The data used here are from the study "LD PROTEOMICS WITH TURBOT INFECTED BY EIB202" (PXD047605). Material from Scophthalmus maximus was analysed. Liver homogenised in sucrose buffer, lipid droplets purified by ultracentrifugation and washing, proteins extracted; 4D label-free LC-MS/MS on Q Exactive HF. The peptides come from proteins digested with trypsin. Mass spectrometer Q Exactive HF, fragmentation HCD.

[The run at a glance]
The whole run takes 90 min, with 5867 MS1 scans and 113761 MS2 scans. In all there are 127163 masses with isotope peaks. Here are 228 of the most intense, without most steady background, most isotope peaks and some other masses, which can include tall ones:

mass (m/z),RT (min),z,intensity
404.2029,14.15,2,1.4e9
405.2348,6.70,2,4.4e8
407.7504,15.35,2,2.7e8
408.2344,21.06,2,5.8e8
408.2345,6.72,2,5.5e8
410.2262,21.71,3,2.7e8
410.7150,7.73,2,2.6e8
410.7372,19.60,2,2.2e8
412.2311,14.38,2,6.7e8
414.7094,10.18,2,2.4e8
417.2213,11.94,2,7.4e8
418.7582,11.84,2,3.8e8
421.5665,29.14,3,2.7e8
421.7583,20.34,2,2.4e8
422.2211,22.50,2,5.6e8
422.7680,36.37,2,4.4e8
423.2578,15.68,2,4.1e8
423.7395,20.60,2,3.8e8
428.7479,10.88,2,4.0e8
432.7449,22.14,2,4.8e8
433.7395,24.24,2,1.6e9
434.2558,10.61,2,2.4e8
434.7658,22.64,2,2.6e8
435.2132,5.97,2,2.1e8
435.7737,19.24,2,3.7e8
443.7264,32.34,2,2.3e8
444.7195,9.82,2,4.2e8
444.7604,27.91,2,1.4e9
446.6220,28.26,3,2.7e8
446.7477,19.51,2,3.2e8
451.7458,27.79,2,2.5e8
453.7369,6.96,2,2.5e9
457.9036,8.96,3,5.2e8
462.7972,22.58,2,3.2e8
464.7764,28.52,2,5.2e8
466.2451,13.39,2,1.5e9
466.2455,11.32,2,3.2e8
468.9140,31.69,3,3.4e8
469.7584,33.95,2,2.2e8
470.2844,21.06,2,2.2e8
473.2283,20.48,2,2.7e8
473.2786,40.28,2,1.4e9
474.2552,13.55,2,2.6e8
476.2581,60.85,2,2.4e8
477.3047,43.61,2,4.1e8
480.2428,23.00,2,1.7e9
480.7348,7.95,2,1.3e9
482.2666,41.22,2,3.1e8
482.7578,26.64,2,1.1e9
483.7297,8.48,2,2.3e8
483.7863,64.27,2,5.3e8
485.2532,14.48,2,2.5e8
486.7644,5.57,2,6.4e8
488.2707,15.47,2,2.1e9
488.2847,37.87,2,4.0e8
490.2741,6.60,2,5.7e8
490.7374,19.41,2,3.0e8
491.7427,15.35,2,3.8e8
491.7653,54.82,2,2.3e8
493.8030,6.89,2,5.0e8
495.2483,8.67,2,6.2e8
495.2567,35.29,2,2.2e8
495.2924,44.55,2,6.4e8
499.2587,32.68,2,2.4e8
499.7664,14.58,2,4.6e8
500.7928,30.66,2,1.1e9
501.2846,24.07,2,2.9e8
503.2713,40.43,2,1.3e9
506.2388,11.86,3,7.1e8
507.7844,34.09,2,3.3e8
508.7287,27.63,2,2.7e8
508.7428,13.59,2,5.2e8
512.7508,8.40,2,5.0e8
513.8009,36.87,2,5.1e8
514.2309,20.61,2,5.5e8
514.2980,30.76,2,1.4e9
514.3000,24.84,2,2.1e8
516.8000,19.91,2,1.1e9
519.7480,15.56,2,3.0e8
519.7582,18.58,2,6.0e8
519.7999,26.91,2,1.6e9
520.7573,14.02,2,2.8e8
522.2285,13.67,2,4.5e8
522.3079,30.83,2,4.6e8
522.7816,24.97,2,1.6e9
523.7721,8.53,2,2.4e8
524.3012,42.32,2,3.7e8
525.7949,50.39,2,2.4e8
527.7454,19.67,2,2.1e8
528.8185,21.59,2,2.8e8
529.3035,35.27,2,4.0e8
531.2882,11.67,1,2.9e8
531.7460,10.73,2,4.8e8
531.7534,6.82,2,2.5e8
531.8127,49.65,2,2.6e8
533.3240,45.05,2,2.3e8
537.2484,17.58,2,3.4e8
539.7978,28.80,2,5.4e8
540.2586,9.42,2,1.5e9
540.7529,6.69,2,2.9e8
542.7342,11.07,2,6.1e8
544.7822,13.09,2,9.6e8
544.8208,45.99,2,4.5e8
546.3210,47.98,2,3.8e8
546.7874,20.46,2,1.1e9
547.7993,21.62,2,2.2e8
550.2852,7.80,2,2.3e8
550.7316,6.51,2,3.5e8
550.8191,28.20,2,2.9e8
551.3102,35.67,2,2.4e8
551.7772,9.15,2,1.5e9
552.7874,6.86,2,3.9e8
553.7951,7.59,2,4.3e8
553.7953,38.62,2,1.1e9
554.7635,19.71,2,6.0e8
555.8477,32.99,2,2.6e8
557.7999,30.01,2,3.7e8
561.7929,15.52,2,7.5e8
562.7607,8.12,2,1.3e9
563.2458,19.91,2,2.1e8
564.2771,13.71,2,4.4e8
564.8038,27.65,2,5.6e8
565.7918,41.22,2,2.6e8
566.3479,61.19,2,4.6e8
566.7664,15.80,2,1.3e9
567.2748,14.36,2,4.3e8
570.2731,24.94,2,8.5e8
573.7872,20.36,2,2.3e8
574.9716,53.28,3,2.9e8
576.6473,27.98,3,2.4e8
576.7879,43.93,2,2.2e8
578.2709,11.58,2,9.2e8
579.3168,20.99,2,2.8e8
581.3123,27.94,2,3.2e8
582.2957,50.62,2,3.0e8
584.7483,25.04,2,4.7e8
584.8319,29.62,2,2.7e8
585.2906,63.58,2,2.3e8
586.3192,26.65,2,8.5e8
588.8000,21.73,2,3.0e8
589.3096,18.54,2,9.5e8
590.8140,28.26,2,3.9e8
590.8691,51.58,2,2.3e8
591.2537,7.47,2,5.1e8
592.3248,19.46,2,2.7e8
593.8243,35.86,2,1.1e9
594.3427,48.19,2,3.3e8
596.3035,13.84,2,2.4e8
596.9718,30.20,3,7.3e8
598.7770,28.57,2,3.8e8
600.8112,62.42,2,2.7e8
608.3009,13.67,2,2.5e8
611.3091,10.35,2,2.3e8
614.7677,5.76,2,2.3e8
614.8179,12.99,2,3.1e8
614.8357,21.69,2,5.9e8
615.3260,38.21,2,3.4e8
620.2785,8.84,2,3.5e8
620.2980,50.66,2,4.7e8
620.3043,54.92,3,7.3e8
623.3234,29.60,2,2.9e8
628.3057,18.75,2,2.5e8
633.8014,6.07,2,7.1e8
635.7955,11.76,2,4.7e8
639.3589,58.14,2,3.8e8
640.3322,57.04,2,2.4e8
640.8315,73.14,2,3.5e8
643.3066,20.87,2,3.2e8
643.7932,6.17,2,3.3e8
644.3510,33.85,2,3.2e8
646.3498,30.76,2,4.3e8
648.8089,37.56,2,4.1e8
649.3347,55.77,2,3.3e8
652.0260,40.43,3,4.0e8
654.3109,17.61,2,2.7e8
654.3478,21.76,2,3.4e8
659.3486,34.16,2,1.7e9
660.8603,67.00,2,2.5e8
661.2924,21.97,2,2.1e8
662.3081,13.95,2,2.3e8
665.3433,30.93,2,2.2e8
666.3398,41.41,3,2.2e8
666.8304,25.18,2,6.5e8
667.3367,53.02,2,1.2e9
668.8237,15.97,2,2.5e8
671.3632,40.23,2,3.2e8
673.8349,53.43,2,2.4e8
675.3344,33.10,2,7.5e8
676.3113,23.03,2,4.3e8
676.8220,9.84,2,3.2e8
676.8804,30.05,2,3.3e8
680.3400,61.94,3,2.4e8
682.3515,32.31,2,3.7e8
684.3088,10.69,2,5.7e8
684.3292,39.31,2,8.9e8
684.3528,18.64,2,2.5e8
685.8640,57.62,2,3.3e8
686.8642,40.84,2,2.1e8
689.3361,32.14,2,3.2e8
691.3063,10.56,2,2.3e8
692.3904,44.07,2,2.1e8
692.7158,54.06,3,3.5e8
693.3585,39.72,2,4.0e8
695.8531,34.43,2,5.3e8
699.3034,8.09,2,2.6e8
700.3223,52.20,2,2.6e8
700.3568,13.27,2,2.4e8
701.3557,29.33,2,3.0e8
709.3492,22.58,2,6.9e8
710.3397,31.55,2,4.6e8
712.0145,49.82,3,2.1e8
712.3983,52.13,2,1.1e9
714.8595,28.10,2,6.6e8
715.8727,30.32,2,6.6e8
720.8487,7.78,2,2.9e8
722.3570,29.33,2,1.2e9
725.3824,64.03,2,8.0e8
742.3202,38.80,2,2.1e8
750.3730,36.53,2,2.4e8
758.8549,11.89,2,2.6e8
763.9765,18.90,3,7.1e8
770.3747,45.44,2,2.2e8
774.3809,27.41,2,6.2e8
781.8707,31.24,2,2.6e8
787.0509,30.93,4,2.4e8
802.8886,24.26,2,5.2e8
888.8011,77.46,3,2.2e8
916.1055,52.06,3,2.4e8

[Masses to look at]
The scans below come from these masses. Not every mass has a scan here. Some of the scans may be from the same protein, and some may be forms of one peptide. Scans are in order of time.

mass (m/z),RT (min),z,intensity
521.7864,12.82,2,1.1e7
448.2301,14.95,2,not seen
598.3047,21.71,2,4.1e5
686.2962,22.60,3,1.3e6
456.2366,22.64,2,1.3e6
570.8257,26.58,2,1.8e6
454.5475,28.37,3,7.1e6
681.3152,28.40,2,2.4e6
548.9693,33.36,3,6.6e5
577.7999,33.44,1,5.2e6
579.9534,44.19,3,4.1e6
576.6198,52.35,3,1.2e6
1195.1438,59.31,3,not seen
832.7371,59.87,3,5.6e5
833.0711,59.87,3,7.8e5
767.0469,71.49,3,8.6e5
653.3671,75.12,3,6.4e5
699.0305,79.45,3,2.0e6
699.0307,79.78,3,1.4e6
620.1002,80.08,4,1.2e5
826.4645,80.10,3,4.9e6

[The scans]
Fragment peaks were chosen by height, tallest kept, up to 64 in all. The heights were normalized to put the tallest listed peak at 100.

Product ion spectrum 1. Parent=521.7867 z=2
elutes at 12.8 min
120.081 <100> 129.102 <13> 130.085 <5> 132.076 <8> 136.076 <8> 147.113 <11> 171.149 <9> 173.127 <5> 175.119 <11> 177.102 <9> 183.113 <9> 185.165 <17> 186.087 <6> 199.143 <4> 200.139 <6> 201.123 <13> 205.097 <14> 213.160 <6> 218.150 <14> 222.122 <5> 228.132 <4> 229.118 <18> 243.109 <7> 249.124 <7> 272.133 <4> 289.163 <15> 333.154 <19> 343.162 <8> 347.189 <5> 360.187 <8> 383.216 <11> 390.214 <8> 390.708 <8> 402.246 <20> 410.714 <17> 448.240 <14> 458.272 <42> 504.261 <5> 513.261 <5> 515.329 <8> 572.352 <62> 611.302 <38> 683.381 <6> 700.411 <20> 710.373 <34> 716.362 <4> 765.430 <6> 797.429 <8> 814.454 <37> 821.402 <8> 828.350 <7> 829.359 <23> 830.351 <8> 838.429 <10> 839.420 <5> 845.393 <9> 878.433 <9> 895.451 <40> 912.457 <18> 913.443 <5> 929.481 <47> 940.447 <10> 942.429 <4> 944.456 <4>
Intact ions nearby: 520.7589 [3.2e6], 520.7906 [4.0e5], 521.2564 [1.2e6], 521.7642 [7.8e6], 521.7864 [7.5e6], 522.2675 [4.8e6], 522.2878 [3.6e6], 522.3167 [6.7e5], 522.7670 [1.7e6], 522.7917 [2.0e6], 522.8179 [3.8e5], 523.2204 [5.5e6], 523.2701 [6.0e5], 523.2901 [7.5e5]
Candidate peptides: {"IDNQGLINR": "secure"}
Marked peaks:
572.35	y_5
929.48	y_8
814.45	y_7
402.25	y_3
700.41	y_6
912.46	y_8-NH3
229.12	b_2
289.16	y_2
201.12	a_2
175.12	y_1
797.43	y_7-NH3
343.16	b_3
515.33	y_4
683.38	y_6-NH3
272.13	y_2-NH3
Probable co-eluting peptide: FGQVYTEAK [z=2] - y_1 147.11, b_2 205.10, y_2 218.15, b_3 333.15, y_4 448.24, y_5 611.30, y_6 710.37, y_7 838.43, y_8 895.45

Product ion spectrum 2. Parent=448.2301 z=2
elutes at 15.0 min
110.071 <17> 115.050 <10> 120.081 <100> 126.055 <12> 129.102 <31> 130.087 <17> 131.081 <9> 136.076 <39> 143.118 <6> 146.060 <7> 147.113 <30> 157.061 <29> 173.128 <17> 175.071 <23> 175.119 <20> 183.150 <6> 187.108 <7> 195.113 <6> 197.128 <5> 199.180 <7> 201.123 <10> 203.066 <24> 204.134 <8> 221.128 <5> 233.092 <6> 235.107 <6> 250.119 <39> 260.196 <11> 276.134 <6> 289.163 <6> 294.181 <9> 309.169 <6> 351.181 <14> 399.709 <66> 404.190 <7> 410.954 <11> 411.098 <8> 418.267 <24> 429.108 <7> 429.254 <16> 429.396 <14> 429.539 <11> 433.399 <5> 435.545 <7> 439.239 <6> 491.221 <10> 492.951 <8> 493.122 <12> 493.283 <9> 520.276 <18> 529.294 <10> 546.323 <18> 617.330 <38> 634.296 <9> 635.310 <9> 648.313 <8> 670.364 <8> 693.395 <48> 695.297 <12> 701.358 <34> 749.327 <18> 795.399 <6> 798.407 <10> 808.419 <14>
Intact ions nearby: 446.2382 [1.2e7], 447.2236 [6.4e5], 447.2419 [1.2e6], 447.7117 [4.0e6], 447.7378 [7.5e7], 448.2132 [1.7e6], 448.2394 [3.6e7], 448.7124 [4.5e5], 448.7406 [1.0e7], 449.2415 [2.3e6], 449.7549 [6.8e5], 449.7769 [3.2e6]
Candidate peptides: {"SDFQSALK": "secure"}
Marked peaks:
120.08	immonium F
693.40	y_6
129.10	y_1-H2O
147.11	y_1
203.07	b_2
418.27	y_4
175.07	a_2
546.32	y_5
130.09	y_1-NH3
808.42	y_7
260.20	y_2
201.12	y_4-NH3++
529.29	y_5-NH3

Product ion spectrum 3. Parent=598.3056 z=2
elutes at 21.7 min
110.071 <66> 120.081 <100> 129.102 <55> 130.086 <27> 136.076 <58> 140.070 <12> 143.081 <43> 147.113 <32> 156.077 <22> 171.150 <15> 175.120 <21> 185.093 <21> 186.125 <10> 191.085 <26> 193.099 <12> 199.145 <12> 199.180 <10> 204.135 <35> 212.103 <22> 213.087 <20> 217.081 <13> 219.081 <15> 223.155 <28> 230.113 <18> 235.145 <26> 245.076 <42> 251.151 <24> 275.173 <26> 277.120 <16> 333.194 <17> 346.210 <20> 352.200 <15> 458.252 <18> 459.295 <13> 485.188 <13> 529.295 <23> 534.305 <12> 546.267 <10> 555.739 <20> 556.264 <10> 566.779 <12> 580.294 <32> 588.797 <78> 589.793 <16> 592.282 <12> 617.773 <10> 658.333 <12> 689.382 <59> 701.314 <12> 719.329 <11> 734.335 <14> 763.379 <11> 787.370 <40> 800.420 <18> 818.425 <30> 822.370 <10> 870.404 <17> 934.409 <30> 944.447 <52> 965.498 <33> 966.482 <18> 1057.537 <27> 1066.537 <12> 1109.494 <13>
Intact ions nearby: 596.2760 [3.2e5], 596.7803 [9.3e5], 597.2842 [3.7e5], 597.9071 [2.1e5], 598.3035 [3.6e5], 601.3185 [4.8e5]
Candidate peptides: {"QTFETELAAGK isolated at M+1": "secure"}
Marked peaks:
120.08	immonium F
588.80	precursor-H2O++
689.38	y_7
129.10	y_1-H2O
204.14	y_2
965.50	y_9
147.11	y_1
818.43	y_8
130.09	y_1-NH3
275.17	y_3
212.10	b_2-H2O
346.21	y_4
213.09	b_2-NH3
230.11	b_2
800.42	y_8-H2O
459.30	y_5
1066.54	y_10
186.13	y_2-H2O

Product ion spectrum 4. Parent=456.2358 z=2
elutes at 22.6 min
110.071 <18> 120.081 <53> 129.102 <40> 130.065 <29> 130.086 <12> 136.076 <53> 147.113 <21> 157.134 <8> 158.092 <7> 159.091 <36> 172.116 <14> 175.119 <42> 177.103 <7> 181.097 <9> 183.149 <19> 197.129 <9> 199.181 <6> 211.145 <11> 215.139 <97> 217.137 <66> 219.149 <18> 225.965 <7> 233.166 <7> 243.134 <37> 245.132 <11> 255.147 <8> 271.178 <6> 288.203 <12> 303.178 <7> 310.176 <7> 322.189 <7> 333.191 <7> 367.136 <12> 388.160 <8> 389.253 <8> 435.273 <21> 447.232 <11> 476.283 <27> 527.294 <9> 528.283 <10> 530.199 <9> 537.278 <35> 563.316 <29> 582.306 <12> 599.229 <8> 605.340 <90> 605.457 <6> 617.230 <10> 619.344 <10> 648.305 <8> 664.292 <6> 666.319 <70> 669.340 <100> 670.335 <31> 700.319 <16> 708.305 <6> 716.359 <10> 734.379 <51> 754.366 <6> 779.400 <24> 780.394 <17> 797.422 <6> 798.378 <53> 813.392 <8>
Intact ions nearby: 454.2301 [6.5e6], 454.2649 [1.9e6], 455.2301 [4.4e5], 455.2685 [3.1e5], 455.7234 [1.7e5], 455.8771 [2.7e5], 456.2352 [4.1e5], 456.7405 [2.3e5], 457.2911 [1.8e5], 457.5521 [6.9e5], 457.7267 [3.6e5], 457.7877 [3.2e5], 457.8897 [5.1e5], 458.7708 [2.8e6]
Candidate peptides: {"LESM[+15.9949]FLR": "secure"}
Marked peaks:
669.34	y_5
215.14	a_2
605.34	y_5-CH4SO
120.08	immonium F
798.38	y_6
734.38	y_6-CH4SO
175.12	y_1
243.13	b_2
435.27	y_3
288.20	y_2
582.31	y_4
447.23	precursor-H2O++
158.09	y_1-NH3
271.18	y_2-NH3

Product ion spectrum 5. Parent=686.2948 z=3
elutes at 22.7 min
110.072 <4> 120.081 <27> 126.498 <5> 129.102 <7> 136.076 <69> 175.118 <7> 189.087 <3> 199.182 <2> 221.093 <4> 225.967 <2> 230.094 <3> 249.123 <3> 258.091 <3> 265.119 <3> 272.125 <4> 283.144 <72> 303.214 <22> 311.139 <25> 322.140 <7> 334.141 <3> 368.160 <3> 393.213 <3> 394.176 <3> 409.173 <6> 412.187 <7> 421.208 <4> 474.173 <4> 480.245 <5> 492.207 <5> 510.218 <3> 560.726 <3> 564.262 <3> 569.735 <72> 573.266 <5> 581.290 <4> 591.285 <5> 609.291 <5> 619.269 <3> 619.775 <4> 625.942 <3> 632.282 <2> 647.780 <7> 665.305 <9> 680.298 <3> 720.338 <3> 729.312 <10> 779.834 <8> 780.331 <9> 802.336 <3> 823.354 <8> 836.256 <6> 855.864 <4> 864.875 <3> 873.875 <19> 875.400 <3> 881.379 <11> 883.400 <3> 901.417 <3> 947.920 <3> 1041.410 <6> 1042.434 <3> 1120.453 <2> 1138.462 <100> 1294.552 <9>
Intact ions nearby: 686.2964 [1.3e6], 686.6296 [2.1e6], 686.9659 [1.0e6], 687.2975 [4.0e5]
Candidate peptides: {"YFTSTYGVPC[+57.0215]TDSC[+57.0215]DKR": "secure"}
Marked peaks:
1138.46	y_9
283.14	a_2
569.74	y_9++
136.08	immonium Y
120.08	immonium F
311.14	b_2
303.21	y_2
873.88	y_15++
881.38	y_7
729.31	y_12++
780.33	y_6
1294.55	y_11
665.31	y_5
823.35	y_14++
779.83	y_13++
647.78	y_11++
412.19	b_3
322.14	internal TYG
175.12	y_1
1041.41	y_8
409.17	internal STYG
619.78	y_10++ isotope
221.09	internal YG
421.21	internal TYGV
802.34	b_7-H2O
901.42	b_8-H2O
560.73	y_9-H2O++
258.09	internal PC[+57.0215]
230.09	internal PC[+57.0215]-CO
619.27	y_10++
680.30	precursor-H2O+++
189.09	internal TS
394.18	b_3-H2O
864.88	y_15-H2O++
249.12	internal FT
265.12	internal TY
1120.45	y_9-H2O

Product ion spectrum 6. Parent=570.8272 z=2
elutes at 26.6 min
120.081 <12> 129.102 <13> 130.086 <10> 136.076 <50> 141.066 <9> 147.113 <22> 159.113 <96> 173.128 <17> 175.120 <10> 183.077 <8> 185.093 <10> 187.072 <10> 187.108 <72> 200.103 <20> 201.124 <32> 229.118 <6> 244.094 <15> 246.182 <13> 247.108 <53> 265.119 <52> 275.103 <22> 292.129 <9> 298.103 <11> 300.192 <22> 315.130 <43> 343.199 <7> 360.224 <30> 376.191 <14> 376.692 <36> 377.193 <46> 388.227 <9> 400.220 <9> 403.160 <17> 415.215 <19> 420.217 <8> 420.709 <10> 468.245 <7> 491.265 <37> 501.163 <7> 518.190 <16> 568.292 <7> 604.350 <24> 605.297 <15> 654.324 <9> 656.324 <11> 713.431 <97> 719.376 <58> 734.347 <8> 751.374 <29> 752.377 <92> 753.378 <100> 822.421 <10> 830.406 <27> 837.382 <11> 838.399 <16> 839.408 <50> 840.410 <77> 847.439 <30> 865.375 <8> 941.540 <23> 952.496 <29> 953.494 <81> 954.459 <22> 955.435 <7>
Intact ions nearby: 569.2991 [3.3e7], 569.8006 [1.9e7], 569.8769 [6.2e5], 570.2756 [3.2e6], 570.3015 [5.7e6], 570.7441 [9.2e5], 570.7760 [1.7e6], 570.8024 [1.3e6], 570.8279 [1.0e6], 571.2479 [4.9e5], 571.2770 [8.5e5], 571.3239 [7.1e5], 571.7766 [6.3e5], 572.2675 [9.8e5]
Candidate peptides: {"AQDIPLGATVR": "uncertain"}
Marked peaks:
713.43	y_7
315.13	b_3
941.54	y_9
200.10	b_2
298.10	b_3-NH3
175.12	y_1
183.08	b_2-NH3
Probable co-eluting peptide: EYQDLMNVK [z=2] - y_1 147.11, y_2 246.18, y_3 360.22, y_4 491.27, y_5 604.35, y_6 719.38, y_7 847.44

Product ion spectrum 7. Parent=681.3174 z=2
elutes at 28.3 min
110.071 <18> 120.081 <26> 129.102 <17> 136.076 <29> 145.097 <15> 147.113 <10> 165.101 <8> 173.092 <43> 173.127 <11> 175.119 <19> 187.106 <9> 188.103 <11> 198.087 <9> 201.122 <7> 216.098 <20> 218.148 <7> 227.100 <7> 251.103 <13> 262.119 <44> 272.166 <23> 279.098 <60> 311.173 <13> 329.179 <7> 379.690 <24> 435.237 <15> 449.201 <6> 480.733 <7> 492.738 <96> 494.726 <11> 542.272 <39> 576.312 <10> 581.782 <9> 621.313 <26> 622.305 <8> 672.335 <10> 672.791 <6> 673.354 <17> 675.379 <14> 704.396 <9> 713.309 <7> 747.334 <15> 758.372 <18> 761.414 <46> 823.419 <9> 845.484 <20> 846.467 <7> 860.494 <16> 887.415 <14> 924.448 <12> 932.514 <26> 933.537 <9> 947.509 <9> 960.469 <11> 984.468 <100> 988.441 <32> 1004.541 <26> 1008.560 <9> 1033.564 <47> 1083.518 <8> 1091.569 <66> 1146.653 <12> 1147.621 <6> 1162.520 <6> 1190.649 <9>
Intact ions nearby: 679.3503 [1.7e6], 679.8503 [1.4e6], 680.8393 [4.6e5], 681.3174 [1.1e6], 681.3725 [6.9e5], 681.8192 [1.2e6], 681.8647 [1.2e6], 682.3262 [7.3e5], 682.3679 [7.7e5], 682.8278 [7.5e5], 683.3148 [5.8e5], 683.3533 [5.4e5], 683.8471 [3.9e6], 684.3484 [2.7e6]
Candidate peptides: {"YDVPEHWYPR": "secure"}
Marked peaks:
984.47	y_7
492.74	y_7++
279.10	b_2
542.27	y_8++
136.08	immonium Y
621.31	y_4
379.69	y_5++
175.12	y_1
110.07	immonium H
758.37	y_5
435.24	y_3
887.42	y_6
251.10	a_2
713.31	internal PEHWY
Probable co-eluting peptide: TAVSGSVGTVLESR [z=2] - b_2 173.09, y_6 704.40, y_7 761.41, y_9 947.51, y_10 1004.54, y_11 1091.57

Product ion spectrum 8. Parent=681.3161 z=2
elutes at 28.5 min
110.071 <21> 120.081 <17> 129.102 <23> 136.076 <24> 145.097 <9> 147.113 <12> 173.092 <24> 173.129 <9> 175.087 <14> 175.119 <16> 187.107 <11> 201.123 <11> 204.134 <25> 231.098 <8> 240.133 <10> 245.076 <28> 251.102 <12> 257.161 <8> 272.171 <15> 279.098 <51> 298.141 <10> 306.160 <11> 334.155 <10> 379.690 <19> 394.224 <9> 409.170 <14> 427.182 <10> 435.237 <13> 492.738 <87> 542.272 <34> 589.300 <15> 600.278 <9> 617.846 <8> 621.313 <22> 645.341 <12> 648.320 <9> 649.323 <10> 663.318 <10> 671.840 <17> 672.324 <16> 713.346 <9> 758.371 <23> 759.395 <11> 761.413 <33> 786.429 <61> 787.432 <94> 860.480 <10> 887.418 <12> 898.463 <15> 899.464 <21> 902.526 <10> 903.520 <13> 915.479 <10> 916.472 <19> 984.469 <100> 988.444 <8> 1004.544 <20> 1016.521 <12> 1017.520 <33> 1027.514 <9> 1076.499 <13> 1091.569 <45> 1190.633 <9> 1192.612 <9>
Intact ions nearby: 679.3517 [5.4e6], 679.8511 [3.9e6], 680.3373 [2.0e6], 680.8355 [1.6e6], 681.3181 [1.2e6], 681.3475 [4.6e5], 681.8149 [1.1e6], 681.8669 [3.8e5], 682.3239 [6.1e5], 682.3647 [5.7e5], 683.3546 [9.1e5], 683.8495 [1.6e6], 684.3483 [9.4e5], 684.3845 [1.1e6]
The same precursor as scan 7 and at about the same time. Recurring here: scan 7's y_3, y_4, y_5, y_5++, y_6, y_7, y_7++ and y_8++.
Candidate peptides: {"YDVPEHWYPR": "secure"}
Marked peaks:
984.47	y_7
492.74	y_7++
279.10	b_2
542.27	y_8++
136.08	immonium Y
758.37	y_5
621.31	y_4
110.07	immonium H
379.69	y_5++
175.12	y_1
272.17	y_2
435.24	y_3
887.42	y_6
251.10	a_2
Probable co-eluting peptide: TAVSGSVGTVLESR [z=2] - b_2 173.09, y_7 761.41, y_8 860.48, y_10 1004.54, y_11 1091.57, y_12 1190.63

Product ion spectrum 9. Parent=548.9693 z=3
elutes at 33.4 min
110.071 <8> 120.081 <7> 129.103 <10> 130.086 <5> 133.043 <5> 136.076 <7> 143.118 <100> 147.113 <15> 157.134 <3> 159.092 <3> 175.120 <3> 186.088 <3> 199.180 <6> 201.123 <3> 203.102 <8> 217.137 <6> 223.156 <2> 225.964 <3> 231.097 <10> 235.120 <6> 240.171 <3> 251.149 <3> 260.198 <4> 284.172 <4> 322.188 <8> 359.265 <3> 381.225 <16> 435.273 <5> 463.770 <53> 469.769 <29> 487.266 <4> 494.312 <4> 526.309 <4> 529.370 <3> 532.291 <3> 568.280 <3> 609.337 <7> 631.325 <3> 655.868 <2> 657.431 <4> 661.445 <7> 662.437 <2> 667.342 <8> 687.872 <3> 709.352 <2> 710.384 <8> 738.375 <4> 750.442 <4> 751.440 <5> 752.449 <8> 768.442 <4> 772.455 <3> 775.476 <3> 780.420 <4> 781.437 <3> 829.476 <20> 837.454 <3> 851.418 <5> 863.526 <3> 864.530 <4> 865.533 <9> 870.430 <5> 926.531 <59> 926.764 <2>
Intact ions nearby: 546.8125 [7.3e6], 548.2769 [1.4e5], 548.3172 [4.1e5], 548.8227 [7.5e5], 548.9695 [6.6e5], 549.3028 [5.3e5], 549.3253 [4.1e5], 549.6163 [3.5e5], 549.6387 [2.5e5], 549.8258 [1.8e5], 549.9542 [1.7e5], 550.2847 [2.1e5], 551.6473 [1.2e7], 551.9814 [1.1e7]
Candidate peptides: {"ALHILLNC[+57.0215]TDIPHK": "secure"}
Marked peaks:
381.23	y_3
147.11	y_1
129.10	y_1-H2O
110.07	immonium H
322.19	b_3
710.38	y_6
609.34	y_5
661.45	b_6
130.09	y_1-NH3
435.27	b_4
870.43	y_7
133.04	immonium C(cam)
284.17	y_2
494.31	y_4
157.13	a_2
775.48	b_7

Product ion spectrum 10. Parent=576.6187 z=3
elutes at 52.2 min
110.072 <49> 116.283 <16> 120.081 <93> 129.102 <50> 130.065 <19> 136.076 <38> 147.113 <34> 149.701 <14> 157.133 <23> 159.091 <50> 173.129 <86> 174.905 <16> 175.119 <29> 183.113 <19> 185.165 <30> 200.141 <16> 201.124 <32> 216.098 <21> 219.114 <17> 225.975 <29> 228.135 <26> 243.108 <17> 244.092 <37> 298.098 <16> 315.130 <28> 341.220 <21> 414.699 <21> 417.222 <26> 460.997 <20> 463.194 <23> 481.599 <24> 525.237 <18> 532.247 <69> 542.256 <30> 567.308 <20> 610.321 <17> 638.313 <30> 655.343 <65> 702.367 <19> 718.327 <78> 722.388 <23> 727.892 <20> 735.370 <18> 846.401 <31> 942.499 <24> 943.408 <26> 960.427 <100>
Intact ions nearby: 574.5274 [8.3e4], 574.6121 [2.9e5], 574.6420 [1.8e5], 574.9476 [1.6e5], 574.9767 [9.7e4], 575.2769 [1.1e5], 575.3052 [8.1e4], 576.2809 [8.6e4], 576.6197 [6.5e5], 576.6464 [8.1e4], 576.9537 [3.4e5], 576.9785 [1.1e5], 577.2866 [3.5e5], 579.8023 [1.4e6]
Candidate peptides: {"NEALNLINQWDNQR": "secure"}
Marked peaks:
960.43	y_7
718.33	y_5
532.25	y_4
655.34	b_6
159.09	immonium W
244.09	b_2
542.26	b_5
638.31	b_6-NH3
175.12	y_1
315.13	b_3
228.14	internal LN
417.22	y_3
943.41	y_7-NH3
216.10	a_2
341.22	internal LNL
243.11	internal NQ
200.14	internal LN-CO

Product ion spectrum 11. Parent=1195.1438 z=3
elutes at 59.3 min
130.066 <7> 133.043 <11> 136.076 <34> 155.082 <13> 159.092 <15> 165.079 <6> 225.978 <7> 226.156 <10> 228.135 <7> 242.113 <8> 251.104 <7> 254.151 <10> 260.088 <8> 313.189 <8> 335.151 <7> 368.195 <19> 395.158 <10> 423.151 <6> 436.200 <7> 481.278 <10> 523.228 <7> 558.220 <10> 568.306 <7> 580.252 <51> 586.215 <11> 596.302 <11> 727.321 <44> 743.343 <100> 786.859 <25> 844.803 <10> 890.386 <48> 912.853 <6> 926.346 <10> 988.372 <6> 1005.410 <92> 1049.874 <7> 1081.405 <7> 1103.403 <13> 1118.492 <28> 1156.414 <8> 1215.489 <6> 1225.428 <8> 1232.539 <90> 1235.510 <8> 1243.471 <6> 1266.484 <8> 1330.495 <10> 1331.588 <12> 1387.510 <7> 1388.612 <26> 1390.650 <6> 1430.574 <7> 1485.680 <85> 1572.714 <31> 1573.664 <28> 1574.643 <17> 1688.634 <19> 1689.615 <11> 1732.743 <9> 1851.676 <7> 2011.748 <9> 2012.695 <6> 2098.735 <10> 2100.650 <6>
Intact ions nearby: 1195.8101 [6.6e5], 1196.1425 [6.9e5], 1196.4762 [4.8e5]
Candidate peptides: {"GSDYYWC[+57.0215]HSSSGWDYC[+57.0215]SPGVNIDYFGSTC[+57.0215]R": "secure"}
Marked peaks:
743.34	y_13++
1005.41	y_8
1232.54	y_10
1485.68	y_13
580.25	y_5
890.39	y_7
727.32	y_6
136.08	immonium Y
1572.71	y_14
1118.49	y_9
1388.61	y_12
786.86	y_14++
368.20	internal PGVN
1688.63	b_14
159.09	immonium W
155.08	internal PG
1331.59	y_11
596.30	internal PGVNID
133.04	immonium C(cam)
586.22	b_5
926.35	b_15++
254.15	internal PGV
395.16	a_4
1330.50	b_11
558.22	a_5
2098.74	b_17
481.28	internal PGVNI
844.80	b_14++
1732.74	y_15
1156.41	b_9
1225.43	b_10-H2O
242.11	internal SPG
260.09	b_3
436.20	y_3
228.14	internal NI
1387.51	b_12
523.23	y_4
335.15	y_2
1049.87	b_17++
1851.68	b_15
423.15	b_4
988.37	y_8-NH3

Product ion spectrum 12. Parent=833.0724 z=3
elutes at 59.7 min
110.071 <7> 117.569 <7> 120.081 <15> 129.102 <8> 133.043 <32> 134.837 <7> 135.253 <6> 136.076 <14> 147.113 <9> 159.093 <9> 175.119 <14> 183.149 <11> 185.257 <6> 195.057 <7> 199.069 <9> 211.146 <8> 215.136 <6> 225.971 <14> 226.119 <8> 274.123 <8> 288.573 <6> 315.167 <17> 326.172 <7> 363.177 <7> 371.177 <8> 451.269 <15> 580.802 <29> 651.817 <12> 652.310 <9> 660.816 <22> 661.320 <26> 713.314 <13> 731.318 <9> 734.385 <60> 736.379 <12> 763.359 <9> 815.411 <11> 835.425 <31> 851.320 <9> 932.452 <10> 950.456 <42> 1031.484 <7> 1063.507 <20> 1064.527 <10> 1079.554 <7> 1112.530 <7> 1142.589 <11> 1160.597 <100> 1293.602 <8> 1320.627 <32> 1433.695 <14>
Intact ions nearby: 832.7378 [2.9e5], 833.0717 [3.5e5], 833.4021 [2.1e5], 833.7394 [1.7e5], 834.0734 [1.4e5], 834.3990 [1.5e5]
Candidate peptides: {"GSSESTTVSQVIC[+57.0215]PLDTPADYIR isolated at M+1": "probable"}
Marked peaks:
1160.60	y_10
734.39	y_6
950.46	y_8
1320.63	y_11
133.04	immonium C(cam)
835.43	y_7
580.80	y_10++
661.32	y_11++ isotope
660.82	y_11++
315.17	internal VSQ
451.27	y_3
1433.70	y_12
175.12	y_1
136.08	immonium Y
651.82	y_11-H2O++
183.15	internal PL-CO
1142.59	y_10-H2O
932.45	y_8-H2O
652.31	y_11-NH3++
731.32	b_8-H2O
371.18	internal IC[+57.0215]P
211.15	internal PL
274.12	internal IC[+57.0215]
326.17	internal PLD

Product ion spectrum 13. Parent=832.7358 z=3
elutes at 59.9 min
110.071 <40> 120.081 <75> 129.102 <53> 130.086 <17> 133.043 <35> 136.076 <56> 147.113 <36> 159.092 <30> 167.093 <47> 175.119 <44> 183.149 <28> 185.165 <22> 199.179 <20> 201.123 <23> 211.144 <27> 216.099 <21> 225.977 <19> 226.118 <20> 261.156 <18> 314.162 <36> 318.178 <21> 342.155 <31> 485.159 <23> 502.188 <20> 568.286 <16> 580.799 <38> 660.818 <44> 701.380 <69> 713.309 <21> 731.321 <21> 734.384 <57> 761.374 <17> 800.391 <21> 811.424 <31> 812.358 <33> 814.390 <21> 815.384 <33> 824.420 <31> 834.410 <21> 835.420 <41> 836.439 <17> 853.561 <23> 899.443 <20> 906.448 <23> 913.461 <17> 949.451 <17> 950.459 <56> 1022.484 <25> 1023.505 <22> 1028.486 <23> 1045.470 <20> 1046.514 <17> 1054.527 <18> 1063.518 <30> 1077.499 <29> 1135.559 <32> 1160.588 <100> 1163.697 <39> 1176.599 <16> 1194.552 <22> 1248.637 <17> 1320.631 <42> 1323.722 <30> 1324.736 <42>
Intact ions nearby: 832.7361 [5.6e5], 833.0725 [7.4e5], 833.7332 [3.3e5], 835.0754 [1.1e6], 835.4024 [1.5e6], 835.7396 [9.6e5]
Candidate peptides: {"GSSESTTVSQVIC[+57.0215]PLDTPADYIR": "probable"}
Marked peaks:
1160.59	y_10
734.38	y_6
950.46	y_8
136.08	immonium Y
175.12	y_1
660.82	y_11++
1320.63	y_11
835.42	y_7
580.80	y_10++
133.04	immonium C(cam)
731.32	b_8-H2O
1045.47	b_11-H2O
1046.51	y_9-NH3

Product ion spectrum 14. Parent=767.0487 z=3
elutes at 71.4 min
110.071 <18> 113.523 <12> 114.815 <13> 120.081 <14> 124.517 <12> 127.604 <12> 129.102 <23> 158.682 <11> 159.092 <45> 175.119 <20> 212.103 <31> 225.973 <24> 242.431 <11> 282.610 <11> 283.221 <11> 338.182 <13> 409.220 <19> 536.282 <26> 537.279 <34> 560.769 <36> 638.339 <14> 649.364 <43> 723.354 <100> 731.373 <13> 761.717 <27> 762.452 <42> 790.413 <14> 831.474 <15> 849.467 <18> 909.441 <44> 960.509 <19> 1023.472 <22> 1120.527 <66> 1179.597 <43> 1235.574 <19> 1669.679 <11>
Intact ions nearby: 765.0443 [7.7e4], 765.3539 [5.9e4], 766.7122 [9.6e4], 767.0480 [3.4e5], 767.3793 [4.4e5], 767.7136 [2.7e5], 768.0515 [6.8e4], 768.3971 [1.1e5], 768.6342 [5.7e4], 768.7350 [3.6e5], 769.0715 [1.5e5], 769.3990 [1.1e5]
Candidate peptides: {"GDILHIISQSDPNWWQAYR": "secure"}
Marked peaks:
723.35	y_5
1120.53	y_8
159.09	immonium W
909.44	y_6
1179.60	b_11
649.36	b_6
762.45	b_7
560.77	y_8++
537.28	y_4
212.10	internal PN
536.28	b_5
1023.47	y_7
175.12	y_1
960.51	b_9-NH3
409.22	y_3
1235.57	y_9
849.47	b_8
110.07	immonium H
831.47	b_8-H2O
338.18	y_2

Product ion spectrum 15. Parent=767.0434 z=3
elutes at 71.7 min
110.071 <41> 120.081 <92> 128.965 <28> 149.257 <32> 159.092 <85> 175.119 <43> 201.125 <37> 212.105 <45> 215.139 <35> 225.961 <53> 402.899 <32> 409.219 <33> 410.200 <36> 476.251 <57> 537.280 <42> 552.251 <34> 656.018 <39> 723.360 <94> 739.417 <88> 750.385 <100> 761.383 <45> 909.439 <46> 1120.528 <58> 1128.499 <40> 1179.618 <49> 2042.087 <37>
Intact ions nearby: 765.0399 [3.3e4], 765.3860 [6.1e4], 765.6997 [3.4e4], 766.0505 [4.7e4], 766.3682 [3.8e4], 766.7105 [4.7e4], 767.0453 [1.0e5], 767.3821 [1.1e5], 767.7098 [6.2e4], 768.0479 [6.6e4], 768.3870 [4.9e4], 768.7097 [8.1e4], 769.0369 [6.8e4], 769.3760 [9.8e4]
The same precursor as scan 14 and at about the same time. Shared peaks include that scan's b_11, y_1, y_3, y_4, y_5, y_6 and y_8.
Candidate peptides: {"GDILHIISQSDPNWWQAYR": "probable"}
Marked peaks:
723.36	y_5
159.09	immonium W
1120.53	y_8
1179.62	b_11
909.44	y_6
761.38	precursor-NH3+++
212.11	internal PN
175.12	y_1
537.28	y_4
110.07	immonium H
201.13	internal IS
552.25	y_8-NH3++
409.22	y_3

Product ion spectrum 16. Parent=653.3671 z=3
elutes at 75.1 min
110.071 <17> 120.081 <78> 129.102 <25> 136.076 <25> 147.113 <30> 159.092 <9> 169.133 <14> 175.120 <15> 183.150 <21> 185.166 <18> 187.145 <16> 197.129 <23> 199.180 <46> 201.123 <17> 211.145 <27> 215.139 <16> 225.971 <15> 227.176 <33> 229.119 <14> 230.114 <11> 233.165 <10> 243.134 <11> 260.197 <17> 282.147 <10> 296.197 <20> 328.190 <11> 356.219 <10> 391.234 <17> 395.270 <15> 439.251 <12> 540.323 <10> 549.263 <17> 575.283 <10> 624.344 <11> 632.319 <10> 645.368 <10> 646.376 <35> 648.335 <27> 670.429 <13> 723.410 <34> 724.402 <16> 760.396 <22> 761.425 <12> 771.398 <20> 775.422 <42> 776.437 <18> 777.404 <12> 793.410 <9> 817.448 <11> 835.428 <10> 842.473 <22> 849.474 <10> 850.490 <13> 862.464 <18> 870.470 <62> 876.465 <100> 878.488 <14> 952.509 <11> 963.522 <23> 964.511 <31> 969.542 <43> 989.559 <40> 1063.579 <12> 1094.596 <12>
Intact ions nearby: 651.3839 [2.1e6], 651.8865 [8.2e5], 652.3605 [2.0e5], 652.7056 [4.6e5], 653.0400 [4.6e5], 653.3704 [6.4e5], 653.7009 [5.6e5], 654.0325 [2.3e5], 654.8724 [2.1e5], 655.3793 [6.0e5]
Candidate peptides: {"VPVVVDGGFVLTESDAILK": "secure"}
Marked peaks:
876.47	y_8
120.08	immonium F
870.47	b_9
969.54	b_10
775.42	y_7
989.56	y_9
646.38	y_6
723.41	b_8
147.11	y_1
129.10	y_1-H2O
197.13	b_2
842.47	a_9
296.20	b_3
260.20	y_2
215.14	internal LT
187.15	y_3++
395.27	b_4
169.13	a_2
Probable co-eluting peptide: LLEPLVTQVTTLVNSSNK [z=3] - b_2 227.18, b_3 356.22, y_5 549.26, y_6 648.34, y_8 862.46

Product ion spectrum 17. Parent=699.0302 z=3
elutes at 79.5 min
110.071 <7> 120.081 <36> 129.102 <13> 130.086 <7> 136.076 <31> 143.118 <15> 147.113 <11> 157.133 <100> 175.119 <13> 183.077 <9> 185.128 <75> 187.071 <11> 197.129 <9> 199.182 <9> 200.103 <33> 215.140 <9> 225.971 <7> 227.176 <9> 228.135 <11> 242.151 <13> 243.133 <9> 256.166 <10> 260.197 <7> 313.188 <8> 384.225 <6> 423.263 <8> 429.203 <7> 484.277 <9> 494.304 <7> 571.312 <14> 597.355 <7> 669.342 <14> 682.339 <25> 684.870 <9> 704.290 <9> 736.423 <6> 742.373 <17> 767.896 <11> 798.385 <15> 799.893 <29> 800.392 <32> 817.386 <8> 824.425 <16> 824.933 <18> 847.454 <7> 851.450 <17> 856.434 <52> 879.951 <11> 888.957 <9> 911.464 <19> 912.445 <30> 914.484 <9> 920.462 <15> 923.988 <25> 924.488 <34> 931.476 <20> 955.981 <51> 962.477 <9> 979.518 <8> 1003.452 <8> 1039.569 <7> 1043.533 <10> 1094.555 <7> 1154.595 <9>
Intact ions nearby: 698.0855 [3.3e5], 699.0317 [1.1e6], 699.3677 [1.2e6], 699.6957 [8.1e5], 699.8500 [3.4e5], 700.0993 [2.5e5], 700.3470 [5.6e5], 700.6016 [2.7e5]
Against scan 4, the neutral mass is about 1183.61 Da heavier. Shared peaks include that scan's y_1, y_5 and y_6.
Candidate peptides: {"ALAQLDDTLDKLESM[+15.9949]FLR": "secure"}
Marked peaks:
157.13	a_2
185.13	b_2
856.43	y_14++
955.98	y_16++
120.08	immonium F
924.49	y_16-CH4SO++ isotope
200.10	internal AQ
800.39	y_13++ isotope
799.89	y_13++
923.99	y_16-CH4SO++
911.46	y_7
742.37	y_12++
920.46	y_15++
798.39	y_6
669.34	y_5
175.12	y_1
242.15	internal QL
767.90	y_13-CH4SO++
256.17	b_3
1154.60	y_9
197.13	internal TL-H2O
215.14	internal TL
243.13	internal LE
684.87	y_11++
313.19	internal LAQ
1039.57	y_8
384.23	b_4
Probable co-eluting peptide: ADLEM[+15.9949]QIEGLQDELAYLK [z=3] - y_1 147.11, b_2 187.07, y_2 260.20, y_3 423.26, b_6 704.29, y_6 736.42, y_7 851.45, y_8 979.52

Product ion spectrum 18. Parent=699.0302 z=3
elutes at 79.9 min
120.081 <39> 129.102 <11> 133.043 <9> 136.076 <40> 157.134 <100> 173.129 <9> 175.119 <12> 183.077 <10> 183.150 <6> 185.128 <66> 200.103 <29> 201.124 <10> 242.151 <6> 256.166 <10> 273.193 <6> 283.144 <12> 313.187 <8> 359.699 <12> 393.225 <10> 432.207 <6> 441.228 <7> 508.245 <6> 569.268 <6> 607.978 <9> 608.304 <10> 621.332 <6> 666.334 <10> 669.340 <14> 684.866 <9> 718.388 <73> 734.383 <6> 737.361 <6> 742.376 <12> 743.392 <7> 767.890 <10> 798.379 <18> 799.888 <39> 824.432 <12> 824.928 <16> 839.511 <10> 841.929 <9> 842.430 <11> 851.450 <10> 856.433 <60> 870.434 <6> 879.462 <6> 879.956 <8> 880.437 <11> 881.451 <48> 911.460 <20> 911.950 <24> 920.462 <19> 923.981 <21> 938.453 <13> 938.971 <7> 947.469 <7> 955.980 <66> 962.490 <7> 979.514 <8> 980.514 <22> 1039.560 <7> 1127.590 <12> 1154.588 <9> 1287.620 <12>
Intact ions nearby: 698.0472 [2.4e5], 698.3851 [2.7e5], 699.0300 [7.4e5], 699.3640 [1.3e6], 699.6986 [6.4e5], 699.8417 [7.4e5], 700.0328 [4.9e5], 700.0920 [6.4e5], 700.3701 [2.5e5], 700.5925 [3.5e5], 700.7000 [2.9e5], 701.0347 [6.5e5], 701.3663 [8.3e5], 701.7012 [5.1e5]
Same precursor as scan 17 and at about the same time. Shared peaks include scan 17's y_8, y_9, y_11++, y_12++, y_13++, y_14++, y_15++ and y_16++.
Candidate peptides: {"ALAQLDDTLDKLESM[+15.9949]FLR": "secure"}
Marked peaks:
157.13	a_2
955.98	y_16++
185.13	b_2
856.43	y_14++
120.08	immonium F
799.89	y_13++
200.10	internal AQ
911.95	y_15-NH3++
923.98	y_16-CH4SO++
911.46	y_7
920.46	y_15++
798.38	y_6
824.93	y_14-CH4SO++ isotope
669.34	y_5
742.38	y_12++
175.12	y_1
824.43	y_14-CH4SO++
283.14	y_4-NH3++
256.17	b_3
767.89	y_13-CH4SO++
1154.59	y_9
684.87	y_11++
313.19	internal LAQ
1039.56	y_8
947.47	y_16-NH3++
242.15	internal QL
734.38	y_6-CH4SO

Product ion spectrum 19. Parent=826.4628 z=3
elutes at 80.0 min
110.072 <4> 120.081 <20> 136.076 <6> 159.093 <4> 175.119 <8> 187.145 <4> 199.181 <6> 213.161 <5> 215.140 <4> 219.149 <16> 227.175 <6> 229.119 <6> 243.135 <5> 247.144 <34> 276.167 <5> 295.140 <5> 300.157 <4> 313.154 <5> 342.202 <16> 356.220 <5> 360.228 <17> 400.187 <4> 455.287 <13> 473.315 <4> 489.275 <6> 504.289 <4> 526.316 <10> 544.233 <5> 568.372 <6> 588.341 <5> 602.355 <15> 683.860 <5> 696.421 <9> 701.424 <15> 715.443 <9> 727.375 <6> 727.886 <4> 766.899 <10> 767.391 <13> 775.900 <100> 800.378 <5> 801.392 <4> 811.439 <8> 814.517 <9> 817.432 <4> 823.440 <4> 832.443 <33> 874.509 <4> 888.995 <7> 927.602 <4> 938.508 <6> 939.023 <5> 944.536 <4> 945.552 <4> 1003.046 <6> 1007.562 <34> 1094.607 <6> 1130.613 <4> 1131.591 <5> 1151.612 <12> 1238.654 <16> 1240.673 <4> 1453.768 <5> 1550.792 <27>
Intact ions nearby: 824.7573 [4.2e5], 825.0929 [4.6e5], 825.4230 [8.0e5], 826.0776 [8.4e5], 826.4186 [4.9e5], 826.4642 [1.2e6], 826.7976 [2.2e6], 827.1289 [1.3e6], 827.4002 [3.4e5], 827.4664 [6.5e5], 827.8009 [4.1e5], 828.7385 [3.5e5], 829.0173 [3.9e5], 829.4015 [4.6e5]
Candidate peptides: {"VFILEVLLPSQSGSPVDAVHLTR": "secure"}
Marked peaks:
775.90	y_15++
247.14	b_2
1007.56	y_9
832.44	y_16++
1550.79	y_15
120.08	immonium F
360.23	b_3
342.20	internal LEV
219.15	a_2
1238.65	y_12
701.42	b_6
602.36	b_5
767.39	y_15-NH3++
455.29	internal ILEV
1151.61	y_11
766.90	y_15-H2O++
526.32	y_4
814.52	b_7
696.42	y_6
175.12	y_1
811.44	y_7
889.00	y_17++
938.51	y_18++
1094.61	y_10
727.38	y_14++
1003.05	y_19++
229.12	internal EV
227.18	internal IL
199.18	internal IL-CO
544.23	internal PSQSGS
683.86	y_13++
276.17	y_2
356.22	internal ILE
243.14	internal LE
295.14	internal PSQ-H2O
213.16	internal VL
1453.77	y_14
313.15	internal PSQ
504.29	y_9++
473.32	b_4
823.44	y_16-H2O++
400.19	internal PSQS
215.14	internal LT
110.07	immonium H
927.60	b_8
187.15	internal LT-CO

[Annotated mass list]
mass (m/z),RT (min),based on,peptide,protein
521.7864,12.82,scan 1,IDNQGLINR,Uncharacterized protein (A0A8D3E2W4)
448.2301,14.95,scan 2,SDFQSALK,Protein PALS1 (A0A2U9CLZ4)
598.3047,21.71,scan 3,QTFETELAAGK isolated at M+1,Protein PALS1 (A0A2U9CLZ4)
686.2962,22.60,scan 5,YFTSTYGVPC[+57.0215]TDSC[+57.0215]DKR,Uncharacterized protein (A0A8D3E2W4)
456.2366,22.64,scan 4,LESM[+15.9949]FLR,glutathione transferase (A0A6A4RWA6)
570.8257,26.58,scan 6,AQDIPLGATVR (only a guess),"Protein PALS1 (A0A2U9CLZ4), if the peptide is right"
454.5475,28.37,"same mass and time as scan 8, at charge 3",YDVPEHWYPR,glutathione transferase (A0A6A4RWA6)
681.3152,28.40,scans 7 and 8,YDVPEHWYPR,glutathione transferase (A0A6A4RWA6)
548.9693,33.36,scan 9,ALHILLNC[+57.0215]TDIPHK,glutathione transferase (A0A6A4RWA6)
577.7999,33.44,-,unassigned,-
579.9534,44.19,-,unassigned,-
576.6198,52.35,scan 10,NEALNLINQWDNQR,Uncharacterized protein (A0A8D3E2W4)
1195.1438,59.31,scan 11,GSDYYWC[+57.0215]HSSSGWDYC[+57.0215]SPGVNIDYFGSTC[+57.0215]R,Uncharacterized protein (A0A8D3E2W4)
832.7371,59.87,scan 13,GSSESTTVSQVIC[+57.0215]PLDTPADYIR,Uncharacterized protein (A0A8D3E2W4)
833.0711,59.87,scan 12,GSSESTTVSQVIC[+57.0215]PLDTPADYIR isolated at M+1,Uncharacterized protein (A0A8D3E2W4)
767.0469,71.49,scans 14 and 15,GDILHIISQSDPNWWQAYR,Protein PALS1 (A0A2U9CLZ4)
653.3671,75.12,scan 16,VPVVVDGGFVLTESDAILK,glutathione transferase (A0A6A4RWA6)
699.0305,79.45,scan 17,ALAQLDDTLDKLESM[+15.9949]FLR,glutathione transferase (A0A6A4RWA6)
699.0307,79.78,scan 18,ALAQLDDTLDKLESM[+15.9949]FLR,glutathione transferase (A0A6A4RWA6)
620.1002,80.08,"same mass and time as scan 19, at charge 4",VFILEVLLPSQSGSPVDAVHLTR,glutathione transferase (A0A6A4RWA6)
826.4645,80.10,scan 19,VFILEVLLPSQSGSPVDAVHLTR,glutathione transferase (A0A6A4RWA6)

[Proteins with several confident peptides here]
- Scans 1, 5, 10, 11, 12 and 13: 5 peptides of Uncharacterized protein (LOC118320020, A0A8D3E2W4). These scans cover residues 80-126, 292-305, 322-330 and 347-369 of its 409 residues.
- Scans 2, 3, 14 and 15: 3 peptides of Protein PALS1 (SMAX5B_007636, A0A2U9CLZ4). These scans cover residues 123-130, 340-358 and 498-508 of its 707 residues. Scan 6 may belong here too.
- Scans 4, 7, 8, 9, 16, 17, 18 and 19: 6 peptides of glutathione transferase (F2P81_024011, A0A6A4RWA6). These scans cover residues 105-118, 143-161, 167-176 and 202-242 of its 313 residues.